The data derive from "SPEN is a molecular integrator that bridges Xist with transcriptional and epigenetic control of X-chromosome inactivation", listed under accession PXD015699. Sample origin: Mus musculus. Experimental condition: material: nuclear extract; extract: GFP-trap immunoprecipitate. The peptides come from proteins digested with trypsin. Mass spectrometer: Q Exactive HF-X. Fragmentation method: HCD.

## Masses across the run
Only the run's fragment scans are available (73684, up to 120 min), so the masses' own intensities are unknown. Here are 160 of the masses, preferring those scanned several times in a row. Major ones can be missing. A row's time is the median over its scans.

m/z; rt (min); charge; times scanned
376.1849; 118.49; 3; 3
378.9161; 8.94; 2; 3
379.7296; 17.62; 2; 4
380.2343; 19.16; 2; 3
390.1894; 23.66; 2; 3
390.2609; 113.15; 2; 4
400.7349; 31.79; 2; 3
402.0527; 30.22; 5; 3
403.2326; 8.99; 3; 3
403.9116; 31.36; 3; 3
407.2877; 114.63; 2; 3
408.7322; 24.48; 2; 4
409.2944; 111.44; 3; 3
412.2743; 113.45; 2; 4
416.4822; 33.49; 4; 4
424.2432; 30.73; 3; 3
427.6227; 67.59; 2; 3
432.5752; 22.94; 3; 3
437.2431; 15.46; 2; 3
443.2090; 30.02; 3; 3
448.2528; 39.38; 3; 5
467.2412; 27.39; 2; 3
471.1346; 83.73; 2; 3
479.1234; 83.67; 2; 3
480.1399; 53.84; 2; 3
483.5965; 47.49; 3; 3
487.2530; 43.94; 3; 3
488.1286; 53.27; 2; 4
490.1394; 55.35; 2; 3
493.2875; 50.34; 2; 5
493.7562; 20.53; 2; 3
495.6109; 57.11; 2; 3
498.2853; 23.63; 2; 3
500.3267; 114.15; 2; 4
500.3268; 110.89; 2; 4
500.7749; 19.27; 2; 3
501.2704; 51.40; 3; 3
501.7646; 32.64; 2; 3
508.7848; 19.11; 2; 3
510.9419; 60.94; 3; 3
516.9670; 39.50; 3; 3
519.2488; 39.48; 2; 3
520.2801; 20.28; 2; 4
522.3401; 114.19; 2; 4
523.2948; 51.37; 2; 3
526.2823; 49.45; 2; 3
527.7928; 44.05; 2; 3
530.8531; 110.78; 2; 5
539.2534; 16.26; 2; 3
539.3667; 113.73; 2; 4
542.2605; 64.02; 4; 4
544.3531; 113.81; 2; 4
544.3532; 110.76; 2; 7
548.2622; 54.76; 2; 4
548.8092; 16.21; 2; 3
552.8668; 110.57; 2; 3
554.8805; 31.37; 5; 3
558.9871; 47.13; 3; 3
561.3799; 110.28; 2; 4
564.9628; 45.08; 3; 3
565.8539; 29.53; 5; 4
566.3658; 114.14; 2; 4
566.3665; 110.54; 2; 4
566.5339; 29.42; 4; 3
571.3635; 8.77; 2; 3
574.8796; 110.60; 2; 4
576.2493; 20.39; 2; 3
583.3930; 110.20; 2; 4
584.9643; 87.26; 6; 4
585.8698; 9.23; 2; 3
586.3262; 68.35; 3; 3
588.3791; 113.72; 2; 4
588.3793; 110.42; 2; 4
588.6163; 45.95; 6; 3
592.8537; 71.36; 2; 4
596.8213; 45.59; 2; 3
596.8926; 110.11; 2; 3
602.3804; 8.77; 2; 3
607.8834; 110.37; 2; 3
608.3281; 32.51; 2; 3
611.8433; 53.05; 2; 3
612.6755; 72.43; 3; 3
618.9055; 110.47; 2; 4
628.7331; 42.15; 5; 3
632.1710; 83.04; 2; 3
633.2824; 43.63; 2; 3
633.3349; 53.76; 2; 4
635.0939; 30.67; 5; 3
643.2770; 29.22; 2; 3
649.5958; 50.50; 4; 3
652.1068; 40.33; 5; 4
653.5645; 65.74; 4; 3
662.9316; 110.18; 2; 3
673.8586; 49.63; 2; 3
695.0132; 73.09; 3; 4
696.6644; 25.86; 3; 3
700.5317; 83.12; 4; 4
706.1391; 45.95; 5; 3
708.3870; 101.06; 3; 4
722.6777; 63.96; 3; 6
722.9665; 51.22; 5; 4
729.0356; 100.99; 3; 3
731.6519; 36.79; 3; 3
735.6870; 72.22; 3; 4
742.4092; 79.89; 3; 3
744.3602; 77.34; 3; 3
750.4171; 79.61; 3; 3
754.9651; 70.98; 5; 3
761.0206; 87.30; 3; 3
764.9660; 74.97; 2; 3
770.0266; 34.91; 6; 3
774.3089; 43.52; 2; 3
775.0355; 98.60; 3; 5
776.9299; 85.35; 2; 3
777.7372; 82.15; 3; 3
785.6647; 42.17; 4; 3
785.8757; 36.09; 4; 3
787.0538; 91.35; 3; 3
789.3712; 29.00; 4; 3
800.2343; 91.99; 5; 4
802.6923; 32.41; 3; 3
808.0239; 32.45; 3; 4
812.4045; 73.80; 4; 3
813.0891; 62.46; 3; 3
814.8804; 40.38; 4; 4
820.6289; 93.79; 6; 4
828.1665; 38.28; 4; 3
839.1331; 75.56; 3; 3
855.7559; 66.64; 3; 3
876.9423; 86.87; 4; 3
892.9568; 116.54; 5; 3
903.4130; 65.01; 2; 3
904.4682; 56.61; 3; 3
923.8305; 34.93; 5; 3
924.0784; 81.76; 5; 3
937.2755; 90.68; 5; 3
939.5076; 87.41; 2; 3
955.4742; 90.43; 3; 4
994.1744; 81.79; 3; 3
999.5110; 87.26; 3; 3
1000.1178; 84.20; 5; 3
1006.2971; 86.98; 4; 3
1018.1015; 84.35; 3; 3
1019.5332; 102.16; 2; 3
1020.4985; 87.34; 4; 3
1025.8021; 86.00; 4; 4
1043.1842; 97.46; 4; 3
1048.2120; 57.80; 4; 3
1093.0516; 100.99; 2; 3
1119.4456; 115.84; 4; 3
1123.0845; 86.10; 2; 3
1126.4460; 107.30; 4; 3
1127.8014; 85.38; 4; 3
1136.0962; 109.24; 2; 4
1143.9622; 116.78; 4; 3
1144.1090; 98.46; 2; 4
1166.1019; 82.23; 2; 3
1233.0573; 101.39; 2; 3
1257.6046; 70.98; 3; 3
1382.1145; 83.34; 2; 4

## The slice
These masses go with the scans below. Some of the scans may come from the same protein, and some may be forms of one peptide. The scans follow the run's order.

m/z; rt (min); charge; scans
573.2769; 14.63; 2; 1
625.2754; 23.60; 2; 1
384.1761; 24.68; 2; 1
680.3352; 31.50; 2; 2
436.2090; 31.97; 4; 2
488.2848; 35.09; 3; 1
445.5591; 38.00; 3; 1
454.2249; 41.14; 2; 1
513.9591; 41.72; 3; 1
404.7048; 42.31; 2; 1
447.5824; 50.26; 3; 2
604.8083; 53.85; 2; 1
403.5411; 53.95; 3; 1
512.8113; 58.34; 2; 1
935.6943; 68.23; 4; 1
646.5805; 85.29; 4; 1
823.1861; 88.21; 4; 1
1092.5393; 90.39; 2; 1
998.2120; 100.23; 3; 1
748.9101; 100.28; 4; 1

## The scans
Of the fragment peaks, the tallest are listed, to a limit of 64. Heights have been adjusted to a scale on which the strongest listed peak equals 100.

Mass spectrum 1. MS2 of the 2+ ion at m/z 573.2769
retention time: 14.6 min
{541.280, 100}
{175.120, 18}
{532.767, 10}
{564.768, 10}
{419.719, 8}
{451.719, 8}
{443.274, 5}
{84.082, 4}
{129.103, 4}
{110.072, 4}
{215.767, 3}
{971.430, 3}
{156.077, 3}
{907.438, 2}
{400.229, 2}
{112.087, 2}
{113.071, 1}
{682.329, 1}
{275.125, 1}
Matches:
1. KDRETM[+15.9949]GHR [high]
Identified fragments:
{541.280, 100} (prec-64^2+)
{175.120, 18} (y1)
{532.767, 10} (?)
{564.768, 10} (prec-17^2+)
{419.719, 8} (y7-64^2+)
{451.719, 8} (y7^2+)
{443.274, 5} (?)
{84.082, 4} (Imm-K-17)
{129.103, 4} (?)
{110.072, 4} (Imm-H)
{215.767, 3} (?)
{971.430, 3} (b8)
{156.077, 3} (?)
{907.438, 2} (b8-64)
{400.229, 2} (b3)
{112.087, 2} (Imm-R-17)
{113.071, 1} (?)
{682.329, 1} (y6-64)
{275.125, 1} (?)

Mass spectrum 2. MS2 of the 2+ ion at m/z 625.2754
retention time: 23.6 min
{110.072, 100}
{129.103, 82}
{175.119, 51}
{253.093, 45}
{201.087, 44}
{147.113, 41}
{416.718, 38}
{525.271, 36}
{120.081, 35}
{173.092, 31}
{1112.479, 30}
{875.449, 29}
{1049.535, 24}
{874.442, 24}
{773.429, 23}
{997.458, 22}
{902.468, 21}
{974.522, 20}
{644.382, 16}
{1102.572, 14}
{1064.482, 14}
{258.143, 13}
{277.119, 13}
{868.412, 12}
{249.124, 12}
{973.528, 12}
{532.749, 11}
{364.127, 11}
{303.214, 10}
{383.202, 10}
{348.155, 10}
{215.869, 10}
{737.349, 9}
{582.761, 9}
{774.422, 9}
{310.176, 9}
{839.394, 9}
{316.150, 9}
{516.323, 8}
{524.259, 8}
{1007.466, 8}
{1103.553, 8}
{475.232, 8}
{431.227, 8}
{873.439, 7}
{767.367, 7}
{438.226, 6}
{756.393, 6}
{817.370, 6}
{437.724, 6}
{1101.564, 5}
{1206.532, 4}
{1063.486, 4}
Matches:
1. HDETEFTSQR [very high]
Identified fragments:
{110.072, 100} (Imm-H)
{129.103, 82} (?)
{175.119, 51} (y1)
{253.093, 45} (b2)
{201.087, 44} (?)
{147.113, 41} (?)
{416.718, 38} (?)
{525.271, 36} (?)
{120.081, 35} (Imm-F)
{173.092, 31} (?)
{1112.479, 30} (y9)
{875.449, 29} (?)
{1049.535, 24} (?)
{874.442, 24} (?)
{773.429, 23} (?)
{997.458, 22} (y8)
{902.468, 21} (?)
{974.522, 20} (?)
{644.382, 16} (?)
{1102.572, 14} (?)
{1064.482, 14} (?)
{258.143, 13} (?)
{277.119, 13} (?)
{868.412, 12} (y7)
{249.124, 12} (?)
{973.528, 12} (?)
{532.749, 11} (?)
{364.127, 11} (b3-18)
{303.214, 10} (?)
{383.202, 10} (?)
{348.155, 10} (?)
{215.869, 10} (?)
{737.349, 9} (?)
{582.761, 9} (?)
{774.422, 9} (?)
{310.176, 9} (?)
{839.394, 9} (?)
{316.150, 9} (?)
{516.323, 8} (?)
{524.259, 8} (?)
{1007.466, 8} (?)
{1103.553, 8} (?)
{475.232, 8} (?)
{431.227, 8} (?)
{873.439, 7} (?)
{767.367, 7} (y6)
{438.226, 6} (?)
{756.393, 6} (?)
{817.370, 6} (?)
{437.724, 6} (?)
{1101.564, 5} (?)
{1206.532, 4} (?)
{1063.486, 4} (?)

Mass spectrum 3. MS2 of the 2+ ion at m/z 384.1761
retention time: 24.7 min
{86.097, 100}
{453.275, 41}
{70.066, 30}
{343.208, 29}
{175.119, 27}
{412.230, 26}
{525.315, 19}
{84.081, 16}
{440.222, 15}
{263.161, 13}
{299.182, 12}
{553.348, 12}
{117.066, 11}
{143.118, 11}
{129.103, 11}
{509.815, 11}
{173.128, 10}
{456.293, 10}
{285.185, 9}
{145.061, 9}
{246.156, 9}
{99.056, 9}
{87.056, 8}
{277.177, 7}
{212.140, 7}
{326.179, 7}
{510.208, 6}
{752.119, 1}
Matches: no reliable match

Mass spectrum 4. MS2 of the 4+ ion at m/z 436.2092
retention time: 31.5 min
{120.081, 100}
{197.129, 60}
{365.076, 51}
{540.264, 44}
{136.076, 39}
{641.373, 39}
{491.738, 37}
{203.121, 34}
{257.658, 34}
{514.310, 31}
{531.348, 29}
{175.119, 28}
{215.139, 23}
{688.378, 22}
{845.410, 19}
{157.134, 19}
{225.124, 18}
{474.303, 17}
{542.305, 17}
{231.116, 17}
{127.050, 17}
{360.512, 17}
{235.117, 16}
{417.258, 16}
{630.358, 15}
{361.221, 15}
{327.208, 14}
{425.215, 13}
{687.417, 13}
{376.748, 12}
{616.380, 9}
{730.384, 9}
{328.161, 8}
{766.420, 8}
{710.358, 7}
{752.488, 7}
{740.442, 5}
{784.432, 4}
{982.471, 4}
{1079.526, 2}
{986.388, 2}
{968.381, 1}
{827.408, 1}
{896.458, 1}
Matches:
1. ELGDFTPHDSEPGKGR [high]
Identified fragments:
{120.081, 100} (Imm-F)
{197.129, 60} (?)
{365.076, 51} (?)
{540.264, 44} (y10^2+)
{136.076, 39} (?)
{641.373, 39} (?)
{491.738, 37} (y9^2+)
{203.121, 34} (?)
{257.658, 34} (y5^2+)
{514.310, 31} (y5)
{531.348, 29} (?)
{175.119, 28} (y1)
{215.139, 23} (a2)
{688.378, 22} (?)
{845.410, 19} (y8)
{157.134, 19} (?)
{225.124, 18} (b2-18)
{474.303, 17} (?)
{542.305, 17} (?)
{231.116, 17} (?)
{127.050, 17} (?)
{360.512, 17} (y10^3+)
{235.117, 16} (internal-PH)
{417.258, 16} (y4)
{630.358, 15} (?)
{361.221, 15} (?)
{327.208, 14} (?)
{425.215, 13} (?)
{687.417, 13} (?)
{376.748, 12} (?)
{616.380, 9} (?)
{730.384, 9} (y7)
{328.161, 8} (y9^3+)
{766.420, 8} (?)
{710.358, 7} (?)
{752.488, 7} (?)
{740.442, 5} (?)
{784.432, 4} (?)
{982.471, 4} (y9)
{1079.526, 2} (y10)
{986.388, 2} (?)
{968.381, 1} (?)
{827.408, 1} (y8-18)
{896.458, 1} (?)

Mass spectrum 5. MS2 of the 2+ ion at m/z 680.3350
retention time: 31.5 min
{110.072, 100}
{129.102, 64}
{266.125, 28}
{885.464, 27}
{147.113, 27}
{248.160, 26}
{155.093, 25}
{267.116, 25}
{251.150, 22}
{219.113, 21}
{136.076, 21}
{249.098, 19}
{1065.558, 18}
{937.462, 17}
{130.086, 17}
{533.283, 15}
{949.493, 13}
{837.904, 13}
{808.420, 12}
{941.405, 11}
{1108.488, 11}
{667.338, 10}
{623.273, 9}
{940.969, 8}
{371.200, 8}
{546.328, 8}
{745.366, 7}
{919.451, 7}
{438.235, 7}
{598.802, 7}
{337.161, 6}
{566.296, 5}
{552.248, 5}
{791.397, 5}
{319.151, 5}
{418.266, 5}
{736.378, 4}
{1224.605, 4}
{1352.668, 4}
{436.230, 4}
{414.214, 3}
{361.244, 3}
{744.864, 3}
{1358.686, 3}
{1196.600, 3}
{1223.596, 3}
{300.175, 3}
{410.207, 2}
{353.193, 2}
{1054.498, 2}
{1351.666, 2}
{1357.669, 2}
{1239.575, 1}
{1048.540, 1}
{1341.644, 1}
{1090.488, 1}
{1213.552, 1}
Matches:
1. YMKELEQYQK [very high]
Identified fragments:
{110.072, 100} (?)
{129.102, 64} (y1-18)
{266.125, 28} (?)
{885.464, 27} (?)
{147.113, 27} (y1)
{248.160, 26} (?)
{155.093, 25} (?)
{267.116, 25} (a2)
{251.150, 22} (?)
{219.113, 21} (?)
{136.076, 21} (Imm-Y)
{249.098, 19} (?)
{1065.558, 18} (y8)
{937.462, 17} (y7)
{130.086, 17} (y1-17)
{533.283, 15} (y8^2+)
{949.493, 13} (?)
{837.904, 13} (?)
{808.420, 12} (y6)
{941.405, 11} (?)
{1108.488, 11} (?)
{667.338, 10} (?)
{623.273, 9} (?)
{940.969, 8} (?)
{371.200, 8} (?)
{546.328, 8} (?)
{745.366, 7} (?)
{919.451, 7} (y7-18)
{438.235, 7} (y3)
{598.802, 7} (y9^2+)
{337.161, 6} (?)
{566.296, 5} (y4)
{552.248, 5} (b4)
{791.397, 5} (y6-17)
{319.151, 5} (?)
{418.266, 5} (?)
{736.378, 4} (?)
{1224.605, 4} (?)
{1352.668, 4} (?)
{436.230, 4} (?)
{414.214, 3} (?)
{361.244, 3} (?)
{744.864, 3} (?)
{1358.686, 3} (?)
{1196.600, 3} (y9)
{1223.596, 3} (?)
{300.175, 3} (?)
{410.207, 2} (?)
{353.193, 2} (?)
{1054.498, 2} (?)
{1351.666, 2} (?)
{1357.669, 2} (?)
{1239.575, 1} (?)
{1048.540, 1} (y8-17)
{1341.644, 1} (?)
{1090.488, 1} (?)
{1213.552, 1} (b9)

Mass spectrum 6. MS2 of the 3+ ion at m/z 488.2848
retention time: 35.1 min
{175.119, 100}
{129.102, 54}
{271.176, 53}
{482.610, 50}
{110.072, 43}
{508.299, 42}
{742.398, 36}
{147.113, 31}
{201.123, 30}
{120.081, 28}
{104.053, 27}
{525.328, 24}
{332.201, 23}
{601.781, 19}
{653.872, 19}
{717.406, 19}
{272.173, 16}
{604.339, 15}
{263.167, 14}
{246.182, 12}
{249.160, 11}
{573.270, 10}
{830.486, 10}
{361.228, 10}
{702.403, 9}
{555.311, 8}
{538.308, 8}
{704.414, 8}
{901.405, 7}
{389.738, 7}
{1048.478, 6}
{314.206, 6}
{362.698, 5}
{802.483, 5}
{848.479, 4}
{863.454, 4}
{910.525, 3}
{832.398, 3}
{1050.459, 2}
Matches:
1. RVVGWSGPVPRPR [very high]
Identified fragments:
{175.119, 100} (y1)
{129.102, 54} (?)
{271.176, 53} (?)
{482.610, 50} (prec-17^3+)
{110.072, 43} (?)
{508.299, 42} (y4-17)
{742.398, 36} (b7)
{147.113, 31} (?)
{201.123, 30} (?)
{120.081, 28} (b2-17^2+)
{104.053, 27} (?)
{525.328, 24} (y4)
{332.201, 23} (?)
{601.781, 19} (?)
{653.872, 19} (y12^2+)
{717.406, 19} (?)
{272.173, 16} (y2)
{604.339, 15} (y11^2+)
{263.167, 14} (y4^2+)
{246.182, 12} (?)
{249.160, 11} (?)
{573.270, 10} (?)
{830.486, 10} (?)
{361.228, 10} (y6^2+)
{702.403, 9} (?)
{555.311, 8} (?)
{538.308, 8} (?)
{704.414, 8} (y6-17)
{901.405, 7} (?)
{389.738, 7} (y7^2+)
{1048.478, 6} (?)
{314.206, 6} (?)
{362.698, 5} (b7-18^2+)
{802.483, 5} (?)
{848.479, 4} (y8-17)
{863.454, 4} (?)
{910.525, 3} (?)
{832.398, 3} (?)
{1050.459, 2} (?)

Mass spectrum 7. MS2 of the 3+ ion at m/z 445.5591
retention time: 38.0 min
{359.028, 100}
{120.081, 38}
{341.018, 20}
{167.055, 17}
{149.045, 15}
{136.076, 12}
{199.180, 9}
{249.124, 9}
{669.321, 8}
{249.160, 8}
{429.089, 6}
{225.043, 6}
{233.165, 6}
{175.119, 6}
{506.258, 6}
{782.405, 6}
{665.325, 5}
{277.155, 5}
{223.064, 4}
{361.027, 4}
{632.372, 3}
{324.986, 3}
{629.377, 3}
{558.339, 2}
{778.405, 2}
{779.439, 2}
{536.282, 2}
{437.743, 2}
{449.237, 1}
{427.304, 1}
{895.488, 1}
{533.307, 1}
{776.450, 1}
Matches:
1. FEYLLYGHHR [very high]
Identified fragments:
{359.028, 100} (?)
{120.081, 38} (Imm-F)
{341.018, 20} (?)
{167.055, 17} (?)
{149.045, 15} (?)
{136.076, 12} (Imm-Y)
{199.180, 9} (?)
{249.124, 9} (a2)
{669.321, 8} (y5)
{249.160, 8} (?)
{429.089, 6} (?)
{225.043, 6} (?)
{233.165, 6} (?)
{175.119, 6} (y1)
{506.258, 6} (y4)
{782.405, 6} (y6)
{665.325, 5} (?)
{277.155, 5} (?)
{223.064, 4} (?)
{361.027, 4} (?)
{632.372, 3} (?)
{324.986, 3} (?)
{629.377, 3} (?)
{558.339, 2} (?)
{778.405, 2} (?)
{779.439, 2} (?)
{536.282, 2} (?)
{437.743, 2} (?)
{449.237, 1} (y3)
{427.304, 1} (?)
{895.488, 1} (y7)
{533.307, 1} (?)
{776.450, 1} (?)

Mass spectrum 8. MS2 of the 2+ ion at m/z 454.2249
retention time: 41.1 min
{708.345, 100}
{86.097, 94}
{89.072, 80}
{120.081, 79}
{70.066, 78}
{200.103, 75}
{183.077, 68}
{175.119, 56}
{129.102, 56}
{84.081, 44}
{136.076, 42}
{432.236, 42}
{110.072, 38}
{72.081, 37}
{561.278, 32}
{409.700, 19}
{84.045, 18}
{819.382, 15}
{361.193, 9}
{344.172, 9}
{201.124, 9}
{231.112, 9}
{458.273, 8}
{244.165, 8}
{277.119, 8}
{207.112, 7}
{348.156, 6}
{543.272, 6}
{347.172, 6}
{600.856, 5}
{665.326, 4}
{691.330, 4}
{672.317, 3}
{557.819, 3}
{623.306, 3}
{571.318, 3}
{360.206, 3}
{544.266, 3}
Matches:
1. AQFEAWR [very high]
Identified fragments:
{708.345, 100} (y5)
{86.097, 94} (?)
{89.072, 80} (?)
{120.081, 79} (Imm-F)
{70.066, 78} (?)
{200.103, 75} (b2)
{183.077, 68} (b2-17)
{175.119, 56} (y1)
{129.102, 56} (?)
{84.081, 44} (?)
{136.076, 42} (?)
{432.236, 42} (y3)
{110.072, 38} (?)
{72.081, 37} (?)
{561.278, 32} (y4)
{409.700, 19} (y6-18^2+)
{84.045, 18} (Imm-E-18)
{819.382, 15} (y6-17)
{361.193, 9} (?)
{344.172, 9} (y2-17)
{201.124, 9} (?)
{231.112, 9} (?)
{458.273, 8} (?)
{244.165, 8} (?)
{277.119, 8} (internal-FE)
{207.112, 7} (?)
{348.156, 6} (internal-FEA)
{543.272, 6} (y4-18)
{347.172, 6} (b3)
{600.856, 5} (?)
{665.326, 4} (?)
{691.330, 4} (?)
{672.317, 3} (?)
{557.819, 3} (?)
{623.306, 3} (?)
{571.318, 3} (?)
{360.206, 3} (?)
{544.266, 3} (?)

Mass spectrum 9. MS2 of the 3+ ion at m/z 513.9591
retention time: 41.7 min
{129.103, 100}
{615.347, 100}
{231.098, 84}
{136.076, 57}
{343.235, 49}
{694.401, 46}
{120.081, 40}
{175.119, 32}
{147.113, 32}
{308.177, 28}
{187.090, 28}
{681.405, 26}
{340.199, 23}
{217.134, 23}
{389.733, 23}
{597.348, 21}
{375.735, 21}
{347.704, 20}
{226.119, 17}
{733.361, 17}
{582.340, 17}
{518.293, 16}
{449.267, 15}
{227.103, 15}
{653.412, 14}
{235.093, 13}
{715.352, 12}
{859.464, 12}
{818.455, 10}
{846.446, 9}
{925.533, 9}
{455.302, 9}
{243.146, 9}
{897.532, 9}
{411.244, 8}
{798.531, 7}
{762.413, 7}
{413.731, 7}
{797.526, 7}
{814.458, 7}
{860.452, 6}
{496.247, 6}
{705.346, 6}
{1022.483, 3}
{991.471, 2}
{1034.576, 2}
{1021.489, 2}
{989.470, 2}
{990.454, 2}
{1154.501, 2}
Matches:
1. AKRPEVPFPEITR [very high]
Identified fragments:
{129.103, 100} (?)
{615.347, 100} (y5)
{231.098, 84} (?)
{136.076, 57} (?)
{343.235, 49} (?)
{694.401, 46} (?)
{120.081, 40} (Imm-F)
{175.119, 32} (y1)
{147.113, 32} (?)
{308.177, 28} (y5^2+)
{187.090, 28} (?)
{681.405, 26} (b6)
{340.199, 23} (?)
{217.134, 23} (?)
{389.733, 23} (b7^2+)
{597.348, 21} (?)
{375.735, 21} (?)
{347.704, 20} (?)
{226.119, 17} (?)
{733.361, 17} (?)
{582.340, 17} (b5)
{518.293, 16} (y4)
{449.267, 15} (?)
{227.103, 15} (?)
{653.412, 14} (a6)
{235.093, 13} (?)
{715.352, 12} (?)
{859.464, 12} (y7)
{818.455, 10} (?)
{846.446, 9} (?)
{925.533, 9} (b8)
{455.302, 9} (?)
{243.146, 9} (?)
{897.532, 9} (a8)
{411.244, 8} (?)
{798.531, 7} (?)
{762.413, 7} (y6)
{413.731, 7} (?)
{797.526, 7} (?)
{814.458, 7} (?)
{860.452, 6} (?)
{496.247, 6} (?)
{705.346, 6} (?)
{1022.483, 3} (?)
{991.471, 2} (?)
{1034.576, 2} (?)
{1021.489, 2} (?)
{989.470, 2} (?)
{990.454, 2} (?)
{1154.501, 2} (?)

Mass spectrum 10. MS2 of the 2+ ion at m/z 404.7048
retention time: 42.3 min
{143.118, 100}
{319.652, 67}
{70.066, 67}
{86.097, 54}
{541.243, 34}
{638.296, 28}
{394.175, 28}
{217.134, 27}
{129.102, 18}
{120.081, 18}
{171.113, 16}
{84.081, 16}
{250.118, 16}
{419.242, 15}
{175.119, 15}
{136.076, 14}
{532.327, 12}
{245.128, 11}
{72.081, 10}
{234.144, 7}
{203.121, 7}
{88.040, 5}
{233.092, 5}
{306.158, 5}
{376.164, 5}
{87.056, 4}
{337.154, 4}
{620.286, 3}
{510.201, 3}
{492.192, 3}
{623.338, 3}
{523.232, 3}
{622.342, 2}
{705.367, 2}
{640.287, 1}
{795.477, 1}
Matches:
1. GLPFGCSK [very high]
Identified fragments:
{143.118, 100} (a2)
{319.652, 67} (y6^2+)
{70.066, 67} (Imm-P)
{86.097, 54} (Imm-L/I)
{541.243, 34} (y5)
{638.296, 28} (y6)
{394.175, 28} (y4)
{217.134, 27} (internal-PF-28)
{129.102, 18} (y1-18)
{120.081, 18} (Imm-F)
{171.113, 16} (b2)
{84.081, 16} (Imm-K-17)
{250.118, 16} (?)
{419.242, 15} (?)
{175.119, 15} (?)
{136.076, 14} (?)
{532.327, 12} (?)
{245.128, 11} (internal-PF)
{72.081, 10} (?)
{234.144, 7} (y2)
{203.121, 7} (?)
{88.040, 5} (?)
{233.092, 5} (?)
{306.158, 5} (?)
{376.164, 5} (y4-18)
{87.056, 4} (?)
{337.154, 4} (y3)
{620.286, 3} (y6-18)
{510.201, 3} (?)
{492.192, 3} (internal-PFGCS)
{623.338, 3} (?)
{523.232, 3} (y5-18)
{622.342, 2} (?)
{705.367, 2} (?)
{640.287, 1} (?)
{795.477, 1} (?)

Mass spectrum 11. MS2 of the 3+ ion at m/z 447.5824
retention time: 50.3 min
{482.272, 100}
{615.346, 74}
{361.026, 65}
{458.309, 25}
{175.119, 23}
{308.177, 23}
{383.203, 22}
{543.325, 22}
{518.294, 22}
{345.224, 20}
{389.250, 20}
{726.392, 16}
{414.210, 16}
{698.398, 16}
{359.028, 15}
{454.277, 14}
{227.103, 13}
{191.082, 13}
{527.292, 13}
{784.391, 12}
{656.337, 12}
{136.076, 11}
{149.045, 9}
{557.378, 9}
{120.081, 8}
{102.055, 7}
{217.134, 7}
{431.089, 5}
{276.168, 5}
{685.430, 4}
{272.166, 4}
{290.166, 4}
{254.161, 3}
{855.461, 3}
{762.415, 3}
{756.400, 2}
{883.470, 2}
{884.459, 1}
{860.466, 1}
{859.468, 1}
Relative to scan 9, this peptide measures about 199.13 Da lighter. Shared peaks include that scan's y1, y4, y5, y5^2+, y6 and y7. Shifted by that mass, divided by the ion's charge: that scan's b5 to 383.203 (b3 here), b6 to 482.272 (b4 here), b7^2+ to 290.166 (b5^2+ here), b8 to 726.392 (b6 here).
Matches:
1. RPEVPFPEITR [very high]
Identified fragments:
{482.272, 100} (b4)
{615.346, 74} (y5)
{361.026, 65} (?)
{458.309, 25} (?)
{175.119, 23} (y1)
{308.177, 23} (y5^2+)
{383.203, 22} (b3)
{543.325, 22} (?)
{518.294, 22} (y4)
{345.224, 20} (?)
{389.250, 20} (y3)
{726.392, 16} (b6)
{414.210, 16} (?)
{698.398, 16} (a6)
{359.028, 15} (?)
{454.277, 14} (a4)
{227.103, 13} (internal-PE)
{191.082, 13} (?)
{527.292, 13} (?)
{784.391, 12} (?)
{656.337, 12} (?)
{136.076, 11} (?)
{149.045, 9} (?)
{557.378, 9} (?)
{120.081, 8} (Imm-F)
{102.055, 7} (Imm-E)
{217.134, 7} (?)
{431.089, 5} (?)
{276.168, 5} (y2)
{685.430, 4} (?)
{272.166, 4} (?)
{290.166, 4} (b5^2+)
{254.161, 3} (b2)
{855.461, 3} (?)
{762.415, 3} (y6)
{756.400, 2} (?)
{883.470, 2} (?)
{884.459, 1} (?)
{860.466, 1} (y7 isotope)
{859.468, 1} (y7)

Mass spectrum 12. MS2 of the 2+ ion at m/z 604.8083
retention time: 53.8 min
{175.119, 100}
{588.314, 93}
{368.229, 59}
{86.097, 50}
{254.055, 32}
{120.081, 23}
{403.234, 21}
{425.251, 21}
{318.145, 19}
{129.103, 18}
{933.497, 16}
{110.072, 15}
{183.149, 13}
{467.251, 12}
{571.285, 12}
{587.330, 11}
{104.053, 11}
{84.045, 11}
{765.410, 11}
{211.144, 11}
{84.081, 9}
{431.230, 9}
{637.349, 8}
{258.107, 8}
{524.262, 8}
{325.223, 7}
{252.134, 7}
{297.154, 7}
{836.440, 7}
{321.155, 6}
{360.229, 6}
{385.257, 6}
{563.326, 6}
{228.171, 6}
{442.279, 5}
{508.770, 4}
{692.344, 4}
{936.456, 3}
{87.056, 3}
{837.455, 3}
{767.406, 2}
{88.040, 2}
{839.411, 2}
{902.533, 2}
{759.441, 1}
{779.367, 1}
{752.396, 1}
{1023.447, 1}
Matches:
1. SSTPAQLAFMR [very high]
Identified fragments:
{175.119, 100} (y1)
{588.314, 93} (?)
{368.229, 59} (?)
{86.097, 50} (Imm-L/I)
{254.055, 32} (?)
{120.081, 23} (Imm-F)
{403.234, 21} (?)
{425.251, 21} (?)
{318.145, 19} (?)
{129.103, 18} (?)
{933.497, 16} (y8)
{110.072, 15} (?)
{183.149, 13} (?)
{467.251, 12} (y8^2+)
{571.285, 12} (?)
{587.330, 11} (?)
{104.053, 11} (Imm-M)
{84.045, 11} (Imm-Q-17)
{765.410, 11} (y6)
{211.144, 11} (?)
{84.081, 9} (?)
{431.230, 9} (?)
{637.349, 8} (y5)
{258.107, 8} (b3-18)
{524.262, 8} (y4)
{325.223, 7} (?)
{252.134, 7} (?)
{297.154, 7} (internal-PAQ)
{836.440, 7} (y7)
{321.155, 6} (?)
{360.229, 6} (?)
{385.257, 6} (?)
{563.326, 6} (?)
{228.171, 6} (?)
{442.279, 5} (?)
{508.770, 4} (y9-18^2+)
{692.344, 4} (?)
{936.456, 3} (?)
{87.056, 3} (?)
{837.455, 3} (?)
{767.406, 2} (?)
{88.040, 2} (?)
{839.411, 2} (?)
{902.533, 2} (?)
{759.441, 1} (?)
{779.367, 1} (?)
{752.396, 1} (?)
{1023.447, 1} (?)

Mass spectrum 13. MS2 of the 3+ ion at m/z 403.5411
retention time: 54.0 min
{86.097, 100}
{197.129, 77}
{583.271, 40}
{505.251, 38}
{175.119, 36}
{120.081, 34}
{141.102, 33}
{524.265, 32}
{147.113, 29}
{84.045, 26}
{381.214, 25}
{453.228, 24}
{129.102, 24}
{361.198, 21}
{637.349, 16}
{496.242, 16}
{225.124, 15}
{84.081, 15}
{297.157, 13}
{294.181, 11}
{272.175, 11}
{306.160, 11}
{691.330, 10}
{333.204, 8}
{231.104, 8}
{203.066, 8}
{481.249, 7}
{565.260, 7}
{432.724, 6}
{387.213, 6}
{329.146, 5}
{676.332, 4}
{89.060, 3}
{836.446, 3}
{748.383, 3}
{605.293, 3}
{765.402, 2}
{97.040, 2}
The same neutral mass as scan 12, at another charge and at about the same time. The peaks in common include that scan's y1, y4, y5, y6 and y7.
Matches:
1. SSTPAQLAFMR [very high]
Identified fragments:
{86.097, 100} (Imm-L/I)
{197.129, 77} (?)
{583.271, 40} (?)
{505.251, 38} (?)
{175.119, 36} (y1)
{120.081, 34} (Imm-F)
{141.102, 33} (?)
{524.265, 32} (y4)
{147.113, 29} (?)
{84.045, 26} (Imm-Q-17)
{381.214, 25} (?)
{453.228, 24} (y3)
{129.102, 24} (?)
{361.198, 21} (?)
{637.349, 16} (y5)
{496.242, 16} (?)
{225.124, 15} (?)
{84.081, 15} (?)
{297.157, 13} (internal-PAQ)
{294.181, 11} (?)
{272.175, 11} (?)
{306.160, 11} (y2)
{691.330, 10} (?)
{333.204, 8} (?)
{231.104, 8} (?)
{203.066, 8} (?)
{481.249, 7} (?)
{565.260, 7} (?)
{432.724, 6} (?)
{387.213, 6} (?)
{329.146, 5} (?)
{676.332, 4} (?)
{89.060, 3} (?)
{836.446, 3} (y7)
{748.383, 3} (y6-17)
{605.293, 3} (?)
{765.402, 2} (y6)
{97.040, 2} (?)

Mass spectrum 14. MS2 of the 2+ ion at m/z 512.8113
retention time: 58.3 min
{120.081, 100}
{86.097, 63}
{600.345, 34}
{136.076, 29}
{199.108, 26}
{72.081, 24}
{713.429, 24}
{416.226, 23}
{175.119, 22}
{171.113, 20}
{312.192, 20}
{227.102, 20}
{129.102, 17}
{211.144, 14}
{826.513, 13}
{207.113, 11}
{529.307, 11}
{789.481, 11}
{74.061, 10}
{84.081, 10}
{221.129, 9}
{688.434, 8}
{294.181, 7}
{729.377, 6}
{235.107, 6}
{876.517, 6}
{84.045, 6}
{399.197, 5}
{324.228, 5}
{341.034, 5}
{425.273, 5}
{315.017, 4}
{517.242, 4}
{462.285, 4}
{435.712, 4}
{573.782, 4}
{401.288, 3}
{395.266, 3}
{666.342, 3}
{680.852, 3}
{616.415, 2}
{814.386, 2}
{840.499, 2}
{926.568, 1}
Matches:
1. TPLLALPGSR [very high]
Identified fragments:
{120.081, 100} (?)
{86.097, 63} (Imm-L/I)
{600.345, 34} (y6)
{136.076, 29} (?)
{199.108, 26} (b2)
{72.081, 24} (?)
{713.429, 24} (y7)
{416.226, 23} (y4)
{175.119, 22} (y1)
{171.113, 20} (a2)
{312.192, 20} (b3)
{227.102, 20} (?)
{129.102, 17} (?)
{211.144, 14} (internal-PL)
{826.513, 13} (y8)
{207.113, 11} (?)
{529.307, 11} (y5)
{789.481, 11} (?)
{74.061, 10} (a1)
{84.081, 10} (?)
{221.129, 9} (?)
{688.434, 8} (b7-18)
{294.181, 7} (b3-18)
{729.377, 6} (?)
{235.107, 6} (?)
{876.517, 6} (?)
{84.045, 6} (?)
{399.197, 5} (y4-17)
{324.228, 5} (internal-PLL)
{341.034, 5} (?)
{425.273, 5} (b4)
{315.017, 4} (?)
{517.242, 4} (?)
{462.285, 4} (y9^2+)
{435.712, 4} (?)
{573.782, 4} (?)
{401.288, 3} (?)
{395.266, 3} (internal-PLLA)
{666.342, 3} (?)
{680.852, 3} (?)
{616.415, 2} (?)
{814.386, 2} (?)
{840.499, 2} (?)
{926.568, 1} (?)

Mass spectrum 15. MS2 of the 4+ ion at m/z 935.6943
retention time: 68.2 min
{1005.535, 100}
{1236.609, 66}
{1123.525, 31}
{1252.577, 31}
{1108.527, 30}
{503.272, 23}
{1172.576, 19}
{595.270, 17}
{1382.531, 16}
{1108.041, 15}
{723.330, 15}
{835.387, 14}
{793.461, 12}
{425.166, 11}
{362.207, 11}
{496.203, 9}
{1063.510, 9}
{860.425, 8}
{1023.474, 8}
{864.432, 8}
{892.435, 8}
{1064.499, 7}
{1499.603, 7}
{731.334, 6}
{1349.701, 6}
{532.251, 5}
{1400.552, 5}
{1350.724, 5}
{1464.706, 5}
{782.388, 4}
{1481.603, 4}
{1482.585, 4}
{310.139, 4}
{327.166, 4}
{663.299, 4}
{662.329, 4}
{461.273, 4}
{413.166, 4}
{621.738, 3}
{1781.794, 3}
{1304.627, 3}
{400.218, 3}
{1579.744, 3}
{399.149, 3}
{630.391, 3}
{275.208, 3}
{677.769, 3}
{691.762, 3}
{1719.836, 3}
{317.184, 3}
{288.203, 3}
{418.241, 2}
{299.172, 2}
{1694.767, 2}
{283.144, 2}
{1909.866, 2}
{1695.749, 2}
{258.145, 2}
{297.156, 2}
Matches:
1. GTSVMVTHYFLPPDDAVQSDDDSGTVPDYNQLKK [high]
Identified fragments:
{1005.535, 100} (y8)
{1236.609, 66} (b11)
{1123.525, 31} (b10)
{1252.577, 31} (y23^2+)
{1108.527, 30} (?)
{503.272, 23} (y8^2+)
{1172.576, 19} (?)
{595.270, 17} (internal-PPDDAV)
{1382.531, 16} (?)
{1108.041, 15} (?)
{723.330, 15} (?)
{835.387, 14} (y23^3+)
{793.461, 12} (y6)
{425.166, 11} (internal-PPDD)
{362.207, 11} (?)
{496.203, 9} (internal-PPDDA)
{1063.510, 9} (?)
{860.425, 8} (?)
{1023.474, 8} (b19^2+)
{864.432, 8} (?)
{892.435, 8} (?)
{1064.499, 7} (?)
{1499.603, 7} (?)
{731.334, 6} (internal-PDYNQL)
{1349.701, 6} (y12)
{532.251, 5} (?)
{1400.552, 5} (?)
{1350.724, 5} (?)
{1464.706, 5} (y13)
{782.388, 4} (?)
{1481.603, 4} (?)
{1482.585, 4} (?)
{310.139, 4} (internal-PPD)
{327.166, 4} (b4-18)
{663.299, 4} (?)
{662.329, 4} (?)
{461.273, 4} (?)
{413.166, 4} (?)
{621.738, 3} (?)
{1781.794, 3} (y16)
{1304.627, 3} (?)
{400.218, 3} (?)
{1579.744, 3} (y14)
{399.149, 3} (internal-PDDA)
{630.391, 3} (y5)
{275.208, 3} (y2)
{677.769, 3} (?)
{691.762, 3} (?)
{1719.836, 3} (?)
{317.184, 3} (?)
{288.203, 3} (?)
{418.241, 2} (?)
{299.172, 2} (internal-AVQ)
{1694.767, 2} (y15)
{283.144, 2} (?)
{1909.866, 2} (y17)
{1695.749, 2} (?)
{258.145, 2} (internal-GTV)
{297.156, 2} (?)

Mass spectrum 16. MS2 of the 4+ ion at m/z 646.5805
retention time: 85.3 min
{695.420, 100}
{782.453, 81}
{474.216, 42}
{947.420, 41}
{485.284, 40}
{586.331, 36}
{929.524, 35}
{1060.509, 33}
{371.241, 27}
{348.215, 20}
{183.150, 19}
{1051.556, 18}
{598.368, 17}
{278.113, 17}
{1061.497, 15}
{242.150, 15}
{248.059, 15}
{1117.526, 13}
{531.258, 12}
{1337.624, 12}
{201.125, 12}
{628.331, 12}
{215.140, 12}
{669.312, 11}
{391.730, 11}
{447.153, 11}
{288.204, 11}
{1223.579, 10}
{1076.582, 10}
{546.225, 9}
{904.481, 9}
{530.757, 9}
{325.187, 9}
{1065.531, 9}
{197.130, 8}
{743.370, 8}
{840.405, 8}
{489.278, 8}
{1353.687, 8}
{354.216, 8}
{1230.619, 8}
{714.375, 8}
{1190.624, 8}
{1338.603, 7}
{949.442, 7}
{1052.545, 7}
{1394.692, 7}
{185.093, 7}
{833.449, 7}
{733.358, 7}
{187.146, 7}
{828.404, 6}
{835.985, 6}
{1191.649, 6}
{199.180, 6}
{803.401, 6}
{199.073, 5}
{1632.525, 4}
Matches:
1. GLPYRATENDIYNFFSPLNPVR [high]
Identified fragments:
{695.420, 100} (y6)
{782.453, 81} (y7)
{474.216, 42} (?)
{947.420, 41} (?)
{485.284, 40} (y4)
{586.331, 36} (?)
{929.524, 35} (y8)
{1060.509, 33} (?)
{371.241, 27} (y3)
{348.215, 20} (y6^2+)
{183.150, 19} (?)
{1051.556, 18} (?)
{598.368, 17} (y5)
{278.113, 17} (internal-YN)
{1061.497, 15} (?)
{242.150, 15} (?)
{248.059, 15} (?)
{1117.526, 13} (b10)
{531.258, 12} (?)
{1337.624, 12} (?)
{201.125, 12} (?)
{628.331, 12} (?)
{215.140, 12} (?)
{669.312, 11} (?)
{391.730, 11} (y7^2+)
{447.153, 11} (?)
{288.204, 11} (?)
{1223.579, 10} (?)
{1076.582, 10} (y9)
{546.225, 9} (?)
{904.481, 9} (?)
{530.757, 9} (?)
{325.187, 9} (internal-PLN)
{1065.531, 9} (?)
{197.130, 8} (internal-PV)
{743.370, 8} (?)
{840.405, 8} (?)
{489.278, 8} (?)
{1353.687, 8} (y11)
{354.216, 8} (y3-17)
{1230.619, 8} (b11)
{714.375, 8} (?)
{1190.624, 8} (y10)
{1338.603, 7} (?)
{949.442, 7} (?)
{1052.545, 7} (?)
{1394.692, 7} (?)
{185.093, 7} (internal-SP)
{833.449, 7} (?)
{733.358, 7} (?)
{187.146, 7} (?)
{828.404, 6} (?)
{835.985, 6} (?)
{1191.649, 6} (?)
{199.180, 6} (?)
{803.401, 6} (?)
{199.073, 5} (?)
{1632.525, 4} (?)

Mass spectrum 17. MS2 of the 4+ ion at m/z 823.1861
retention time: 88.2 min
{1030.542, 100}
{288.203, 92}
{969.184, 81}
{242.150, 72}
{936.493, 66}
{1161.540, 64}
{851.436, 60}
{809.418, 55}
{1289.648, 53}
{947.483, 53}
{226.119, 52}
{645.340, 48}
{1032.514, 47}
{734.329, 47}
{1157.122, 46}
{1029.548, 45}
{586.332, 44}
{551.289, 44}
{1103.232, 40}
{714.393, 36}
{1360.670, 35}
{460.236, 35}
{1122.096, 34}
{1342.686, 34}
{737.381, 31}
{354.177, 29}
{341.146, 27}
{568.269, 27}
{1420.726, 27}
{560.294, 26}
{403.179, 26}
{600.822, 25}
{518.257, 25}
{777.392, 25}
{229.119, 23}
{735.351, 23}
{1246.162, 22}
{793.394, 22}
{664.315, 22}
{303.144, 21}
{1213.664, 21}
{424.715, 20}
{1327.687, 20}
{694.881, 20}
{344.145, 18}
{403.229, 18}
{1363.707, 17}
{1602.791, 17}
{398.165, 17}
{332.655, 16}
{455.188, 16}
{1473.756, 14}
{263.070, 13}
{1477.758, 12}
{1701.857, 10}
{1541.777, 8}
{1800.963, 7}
Matches:
1. SLPSPSSAHLAALSVAVVELAKEQGITDDDLR [very high]
Identified fragments:
{1030.542, 100} (y30^3+)
{288.203, 92} (y2)
{969.184, 81} (y28^3+)
{242.150, 72} (?)
{936.493, 66} (y17^2+)
{1161.540, 64} (y10)
{851.436, 60} (y15^2+)
{809.418, 55} (?)
{1289.648, 53} (y11)
{947.483, 53} (?)
{226.119, 52} (?)
{645.340, 48} (?)
{1032.514, 47} (?)
{734.329, 47} (y6)
{1157.122, 46} (y22^2+)
{1029.548, 45} (y19^2+)
{586.332, 44} (?)
{551.289, 44} (b6-18)
{1103.232, 40} (?)
{714.393, 36} (?)
{1360.670, 35} (y12)
{460.236, 35} (?)
{1122.096, 34} (?)
{1342.686, 34} (?)
{737.381, 31} (y13^2+)
{354.177, 29} (?)
{341.146, 27} (?)
{568.269, 27} (?)
{1420.726, 27} (?)
{560.294, 26} (b12^2+)
{403.179, 26} (?)
{600.822, 25} (?)
{518.257, 25} (y4)
{777.392, 25} (?)
{229.119, 23} (internal-VE)
{735.351, 23} (?)
{1246.162, 22} (?)
{793.394, 22} (y14-17^2+)
{664.315, 22} (?)
{303.144, 21} (?)
{1213.664, 21} (y23^2+)
{424.715, 20} (?)
{1327.687, 20} (?)
{694.881, 20} (?)
{344.145, 18} (internal-DDL)
{403.229, 18} (y3)
{1363.707, 17} (?)
{1602.791, 17} (y14)
{398.165, 17} (?)
{332.655, 16} (?)
{455.188, 16} (?)
{1473.756, 14} (y13)
{263.070, 13} (?)
{1477.758, 12} (?)
{1701.857, 10} (y15)
{1541.777, 8} (?)
{1800.963, 7} (?)

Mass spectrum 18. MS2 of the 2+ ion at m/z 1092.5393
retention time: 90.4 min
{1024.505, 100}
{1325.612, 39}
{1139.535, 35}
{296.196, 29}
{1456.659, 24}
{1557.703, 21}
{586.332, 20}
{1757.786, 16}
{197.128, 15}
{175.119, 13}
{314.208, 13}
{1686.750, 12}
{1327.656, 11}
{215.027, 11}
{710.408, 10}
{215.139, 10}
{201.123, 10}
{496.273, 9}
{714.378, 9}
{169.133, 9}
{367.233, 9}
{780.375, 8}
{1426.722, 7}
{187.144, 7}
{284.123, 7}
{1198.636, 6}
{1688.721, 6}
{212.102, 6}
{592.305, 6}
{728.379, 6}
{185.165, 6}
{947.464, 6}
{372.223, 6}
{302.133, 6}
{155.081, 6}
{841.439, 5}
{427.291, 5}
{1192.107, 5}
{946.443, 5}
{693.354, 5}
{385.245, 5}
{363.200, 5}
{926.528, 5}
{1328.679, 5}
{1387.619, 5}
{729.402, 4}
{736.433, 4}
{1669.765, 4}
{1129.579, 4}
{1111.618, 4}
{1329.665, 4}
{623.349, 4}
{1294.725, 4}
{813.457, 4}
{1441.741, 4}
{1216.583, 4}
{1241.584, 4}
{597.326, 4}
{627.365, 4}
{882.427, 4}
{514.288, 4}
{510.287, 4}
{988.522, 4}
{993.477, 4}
Matches:
1. LTVIAETMWDPFSTTQTSR [very high]
Identified fragments:
{1024.505, 100} (y9)
{1325.612, 39} (y11)
{1139.535, 35} (y10)
{296.196, 29} (b3-18)
{1456.659, 24} (y12)
{1557.703, 21} (y13)
{586.332, 20} (?)
{1757.786, 16} (y15)
{197.128, 15} (b2-18)
{175.119, 13} (y1)
{314.208, 13} (b3)
{1686.750, 12} (y14)
{1327.656, 11} (?)
{215.027, 11} (?)
{710.408, 10} (b7-18)
{215.139, 10} (b2)
{201.123, 10} (internal-TV)
{496.273, 9} (?)
{714.378, 9} (?)
{169.133, 9} (?)
{367.233, 9} (?)
{780.375, 8} (?)
{1426.722, 7} (?)
{187.144, 7} (a2)
{284.123, 7} (internal-AET-18)
{1198.636, 6} (?)
{1688.721, 6} (?)
{212.102, 6} (?)
{592.305, 6} (y5)
{728.379, 6} (?)
{185.165, 6} (?)
{947.464, 6} (?)
{372.223, 6} (?)
{302.133, 6} (internal-AET)
{155.081, 6} (?)
{841.439, 5} (b8-18)
{427.291, 5} (b4)
{1192.107, 5} (?)
{946.443, 5} (?)
{693.354, 5} (y6)
{385.245, 5} (internal-TVIA)
{363.200, 5} (y3)
{926.528, 5} (?)
{1328.679, 5} (?)
{1387.619, 5} (?)
{729.402, 4} (?)
{736.433, 4} (?)
{1669.765, 4} (?)
{1129.579, 4} (?)
{1111.618, 4} (?)
{1329.665, 4} (?)
{623.349, 4} (?)
{1294.725, 4} (?)
{813.457, 4} (?)
{1441.741, 4} (?)
{1216.583, 4} (?)
{1241.584, 4} (?)
{597.326, 4} (?)
{627.365, 4} (b6)
{882.427, 4} (?)
{514.288, 4} (?)
{510.287, 4} (?)
{988.522, 4} (?)
{993.477, 4} (?)

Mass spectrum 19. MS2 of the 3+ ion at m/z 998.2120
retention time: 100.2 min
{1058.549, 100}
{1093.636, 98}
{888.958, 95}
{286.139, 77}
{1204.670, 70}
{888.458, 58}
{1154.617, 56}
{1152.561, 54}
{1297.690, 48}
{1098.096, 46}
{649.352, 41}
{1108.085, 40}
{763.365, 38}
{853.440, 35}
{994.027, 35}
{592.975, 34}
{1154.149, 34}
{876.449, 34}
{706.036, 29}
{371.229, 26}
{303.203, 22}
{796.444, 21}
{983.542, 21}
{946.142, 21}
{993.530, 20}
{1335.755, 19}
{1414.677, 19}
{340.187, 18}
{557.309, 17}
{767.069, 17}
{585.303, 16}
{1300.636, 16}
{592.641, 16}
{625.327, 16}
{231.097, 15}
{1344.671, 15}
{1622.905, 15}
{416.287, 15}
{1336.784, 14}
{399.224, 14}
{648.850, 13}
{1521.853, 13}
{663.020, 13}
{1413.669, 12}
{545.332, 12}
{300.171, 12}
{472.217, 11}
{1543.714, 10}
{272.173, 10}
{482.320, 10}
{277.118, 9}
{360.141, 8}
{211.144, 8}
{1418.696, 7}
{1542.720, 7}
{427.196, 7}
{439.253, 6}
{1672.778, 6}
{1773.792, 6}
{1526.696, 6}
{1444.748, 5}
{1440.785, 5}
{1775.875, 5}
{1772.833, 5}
Matches:
1. LGDLWTLDIETLTWNKPSLSGVAPLPR [high]
Identified fragments:
{1058.549, 100} (?)
{1093.636, 98} (y11)
{888.958, 95} (?)
{286.139, 77} (b3)
{1204.670, 70} (y22^2+)
{888.458, 58} (?)
{1154.617, 56} (?)
{1152.561, 54} (?)
{1297.690, 48} (y23^2+)
{1098.096, 46} (?)
{649.352, 41} (?)
{1108.085, 40} (?)
{763.365, 38} (?)
{853.440, 35} (?)
{994.027, 35} (?)
{592.975, 34} (?)
{1154.149, 34} (y21^2+)
{876.449, 34} (?)
{706.036, 29} (?)
{371.229, 26} (a4)
{303.203, 22} (?)
{796.444, 21} (?)
{983.542, 21} (y18^2+)
{946.142, 21} (?)
{993.530, 20} (?)
{1335.755, 19} (?)
{1414.677, 19} (?)
{340.187, 18} (?)
{557.309, 17} (a5)
{767.069, 17} (?)
{585.303, 16} (b5)
{1300.636, 16} (?)
{592.641, 16} (?)
{625.327, 16} (?)
{231.097, 15} (?)
{1344.671, 15} (?)
{1622.905, 15} (y15)
{416.287, 15} (?)
{1336.784, 14} (?)
{399.224, 14} (b4)
{648.850, 13} (?)
{1521.853, 13} (y14)
{663.020, 13} (?)
{1413.669, 12} (?)
{545.332, 12} (?)
{300.171, 12} (?)
{472.217, 11} (internal-GDLW)
{1543.714, 10} (?)
{272.173, 10} (y2)
{482.320, 10} (?)
{277.118, 9} (?)
{360.141, 8} (?)
{211.144, 8} (?)
{1418.696, 7} (?)
{1542.720, 7} (?)
{427.196, 7} (?)
{439.253, 6} (?)
{1672.778, 6} (?)
{1773.792, 6} (?)
{1526.696, 6} (?)
{1444.748, 5} (?)
{1440.785, 5} (?)
{1775.875, 5} (?)
{1772.833, 5} (?)

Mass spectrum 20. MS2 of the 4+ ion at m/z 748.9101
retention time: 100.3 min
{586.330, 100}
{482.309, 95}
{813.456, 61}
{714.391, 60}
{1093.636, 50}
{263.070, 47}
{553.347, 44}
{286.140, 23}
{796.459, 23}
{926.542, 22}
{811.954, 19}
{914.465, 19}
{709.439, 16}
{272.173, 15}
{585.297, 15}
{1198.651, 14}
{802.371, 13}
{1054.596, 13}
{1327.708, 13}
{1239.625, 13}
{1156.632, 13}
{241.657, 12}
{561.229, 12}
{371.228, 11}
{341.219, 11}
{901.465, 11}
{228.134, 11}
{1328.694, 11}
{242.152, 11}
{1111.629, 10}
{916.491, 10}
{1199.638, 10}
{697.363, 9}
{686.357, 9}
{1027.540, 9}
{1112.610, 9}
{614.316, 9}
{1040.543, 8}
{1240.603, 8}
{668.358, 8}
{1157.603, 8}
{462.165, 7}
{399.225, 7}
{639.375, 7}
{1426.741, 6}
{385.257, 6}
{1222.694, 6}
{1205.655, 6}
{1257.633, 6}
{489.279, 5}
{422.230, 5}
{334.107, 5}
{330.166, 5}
Same neutral mass as scan 19, at another charge and at about the same time. Shared peaks include that scan's b3, b4, b5, y2 and y11.
Matches:
1. LGDLWTLDIETLTWNKPSLSGVAPLPR [very high]
Identified fragments:
{586.330, 100} (?)
{482.309, 95} (y4)
{813.456, 61} (?)
{714.391, 60} (?)
{1093.636, 50} (y11)
{263.070, 47} (?)
{553.347, 44} (y5)
{286.140, 23} (b3)
{796.459, 23} (y8)
{926.542, 22} (?)
{811.954, 19} (y15^2+)
{914.465, 19} (b8)
{709.439, 16} (y7)
{272.173, 15} (y2)
{585.297, 15} (b5)
{1198.651, 14} (?)
{802.371, 13} (?)
{1054.596, 13} (?)
{1327.708, 13} (?)
{1239.625, 13} (b11-18)
{1156.632, 13} (?)
{241.657, 12} (y4^2+)
{561.229, 12} (?)
{371.228, 11} (a4)
{341.219, 11} (?)
{901.465, 11} (?)
{228.134, 11} (internal-GVA)
{1328.694, 11} (?)
{242.152, 11} (?)
{1111.629, 10} (?)
{916.491, 10} (?)
{1199.638, 10} (?)
{697.363, 9} (?)
{686.357, 9} (b6)
{1027.540, 9} (b9)
{1112.610, 9} (?)
{614.316, 9} (?)
{1040.543, 8} (?)
{1240.603, 8} (?)
{668.358, 8} (?)
{1157.603, 8} (?)
{462.165, 7} (?)
{399.225, 7} (b4)
{639.375, 7} (?)
{1426.741, 6} (?)
{385.257, 6} (y3)
{1222.694, 6} (?)
{1205.655, 6} (?)
{1257.633, 6} (b11)
{489.279, 5} (?)
{422.230, 5} (?)
{334.107, 5} (?)
{330.166, 5} (internal-TLD)

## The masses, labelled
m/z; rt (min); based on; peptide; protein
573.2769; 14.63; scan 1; KDRETM[+15.9949]GHR; Hnrnph1 (or a close relative)
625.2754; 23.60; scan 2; HDETEFTSQR; Tut4
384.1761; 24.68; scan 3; unlabelled; -
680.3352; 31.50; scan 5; YMKELEQYQK; Hmg20a
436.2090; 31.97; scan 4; ELGDFTPHDSEPGKGR; Paxbp1
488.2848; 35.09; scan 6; RVVGWSGPVPRPR; Hcfc1
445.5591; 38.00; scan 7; FEYLLYGHHR; Zbtb14
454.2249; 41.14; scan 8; AQFEAWR; Paxbp1
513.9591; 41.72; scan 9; AKRPEVPFPEITR; Hmg20a
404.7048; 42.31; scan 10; GLPFGCSK; Hnrnph1 (or a close relative)
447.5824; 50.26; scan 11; RPEVPFPEITR; Hmg20a
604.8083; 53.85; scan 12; SSTPAQLAFMR; Hcfc1
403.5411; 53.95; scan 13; SSTPAQLAFMR; Hcfc1
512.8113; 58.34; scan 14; TPLLALPGSR; Fbrsl1
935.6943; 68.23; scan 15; GTSVMVTHYFLPPDDAVQSDDDSGTVPDYNQLKK; Hcfc1
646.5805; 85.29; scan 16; GLPYRATENDIYNFFSPLNPVR; Hnrnph1
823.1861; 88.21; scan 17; SLPSPSSAHLAALSVAVVELAKEQGITDDDLR; Tut4
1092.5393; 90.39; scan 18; LTVIAETMWDPFSTTQTSR; Paxbp1
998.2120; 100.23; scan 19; LGDLWTLDIETLTWNKPSLSGVAPLPR; Hcfc1
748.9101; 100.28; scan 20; LGDLWTLDIETLTWNKPSLSGVAPLPR; Hcfc1

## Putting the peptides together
- Scans 1, 10 and 16: 3 peptides of Heterogeneous nuclear ribonucleoprotein H (Hnrnph1, O35737). These scans cover residues 73-81, 117-124 and 295-316 of its 449 residues. 2 of the peptides could also come from a close relative.
- Scans 2 and 17: 2 peptides of Terminal uridylyltransferase 4 (Tut4, B2RX14). These scans cover residues 363-394 and 785-794 of its 1644 residues.
- Scans 4, 8 and 18: 3 peptides of PAX3- and PAX7-binding protein 1 (Paxbp1, P58501). These scans cover residues 239-254, 602-608 and 690-708 of its 919 residues.
- Scans 5, 9 and 11: 3 peptides of High mobility group protein 20A (Hmg20a, Q9DC33). These scans cover residues 122-134 and 162-171 of its 346 residues.
- Scans 6, 12, 13, 15, 19 and 20: 4 peptides of Host cell factor 1 (Hcfc1, Q61191). These scans cover residues 21-33, 229-255, 1830-1863 and 1950-1960 of its 2045 residues.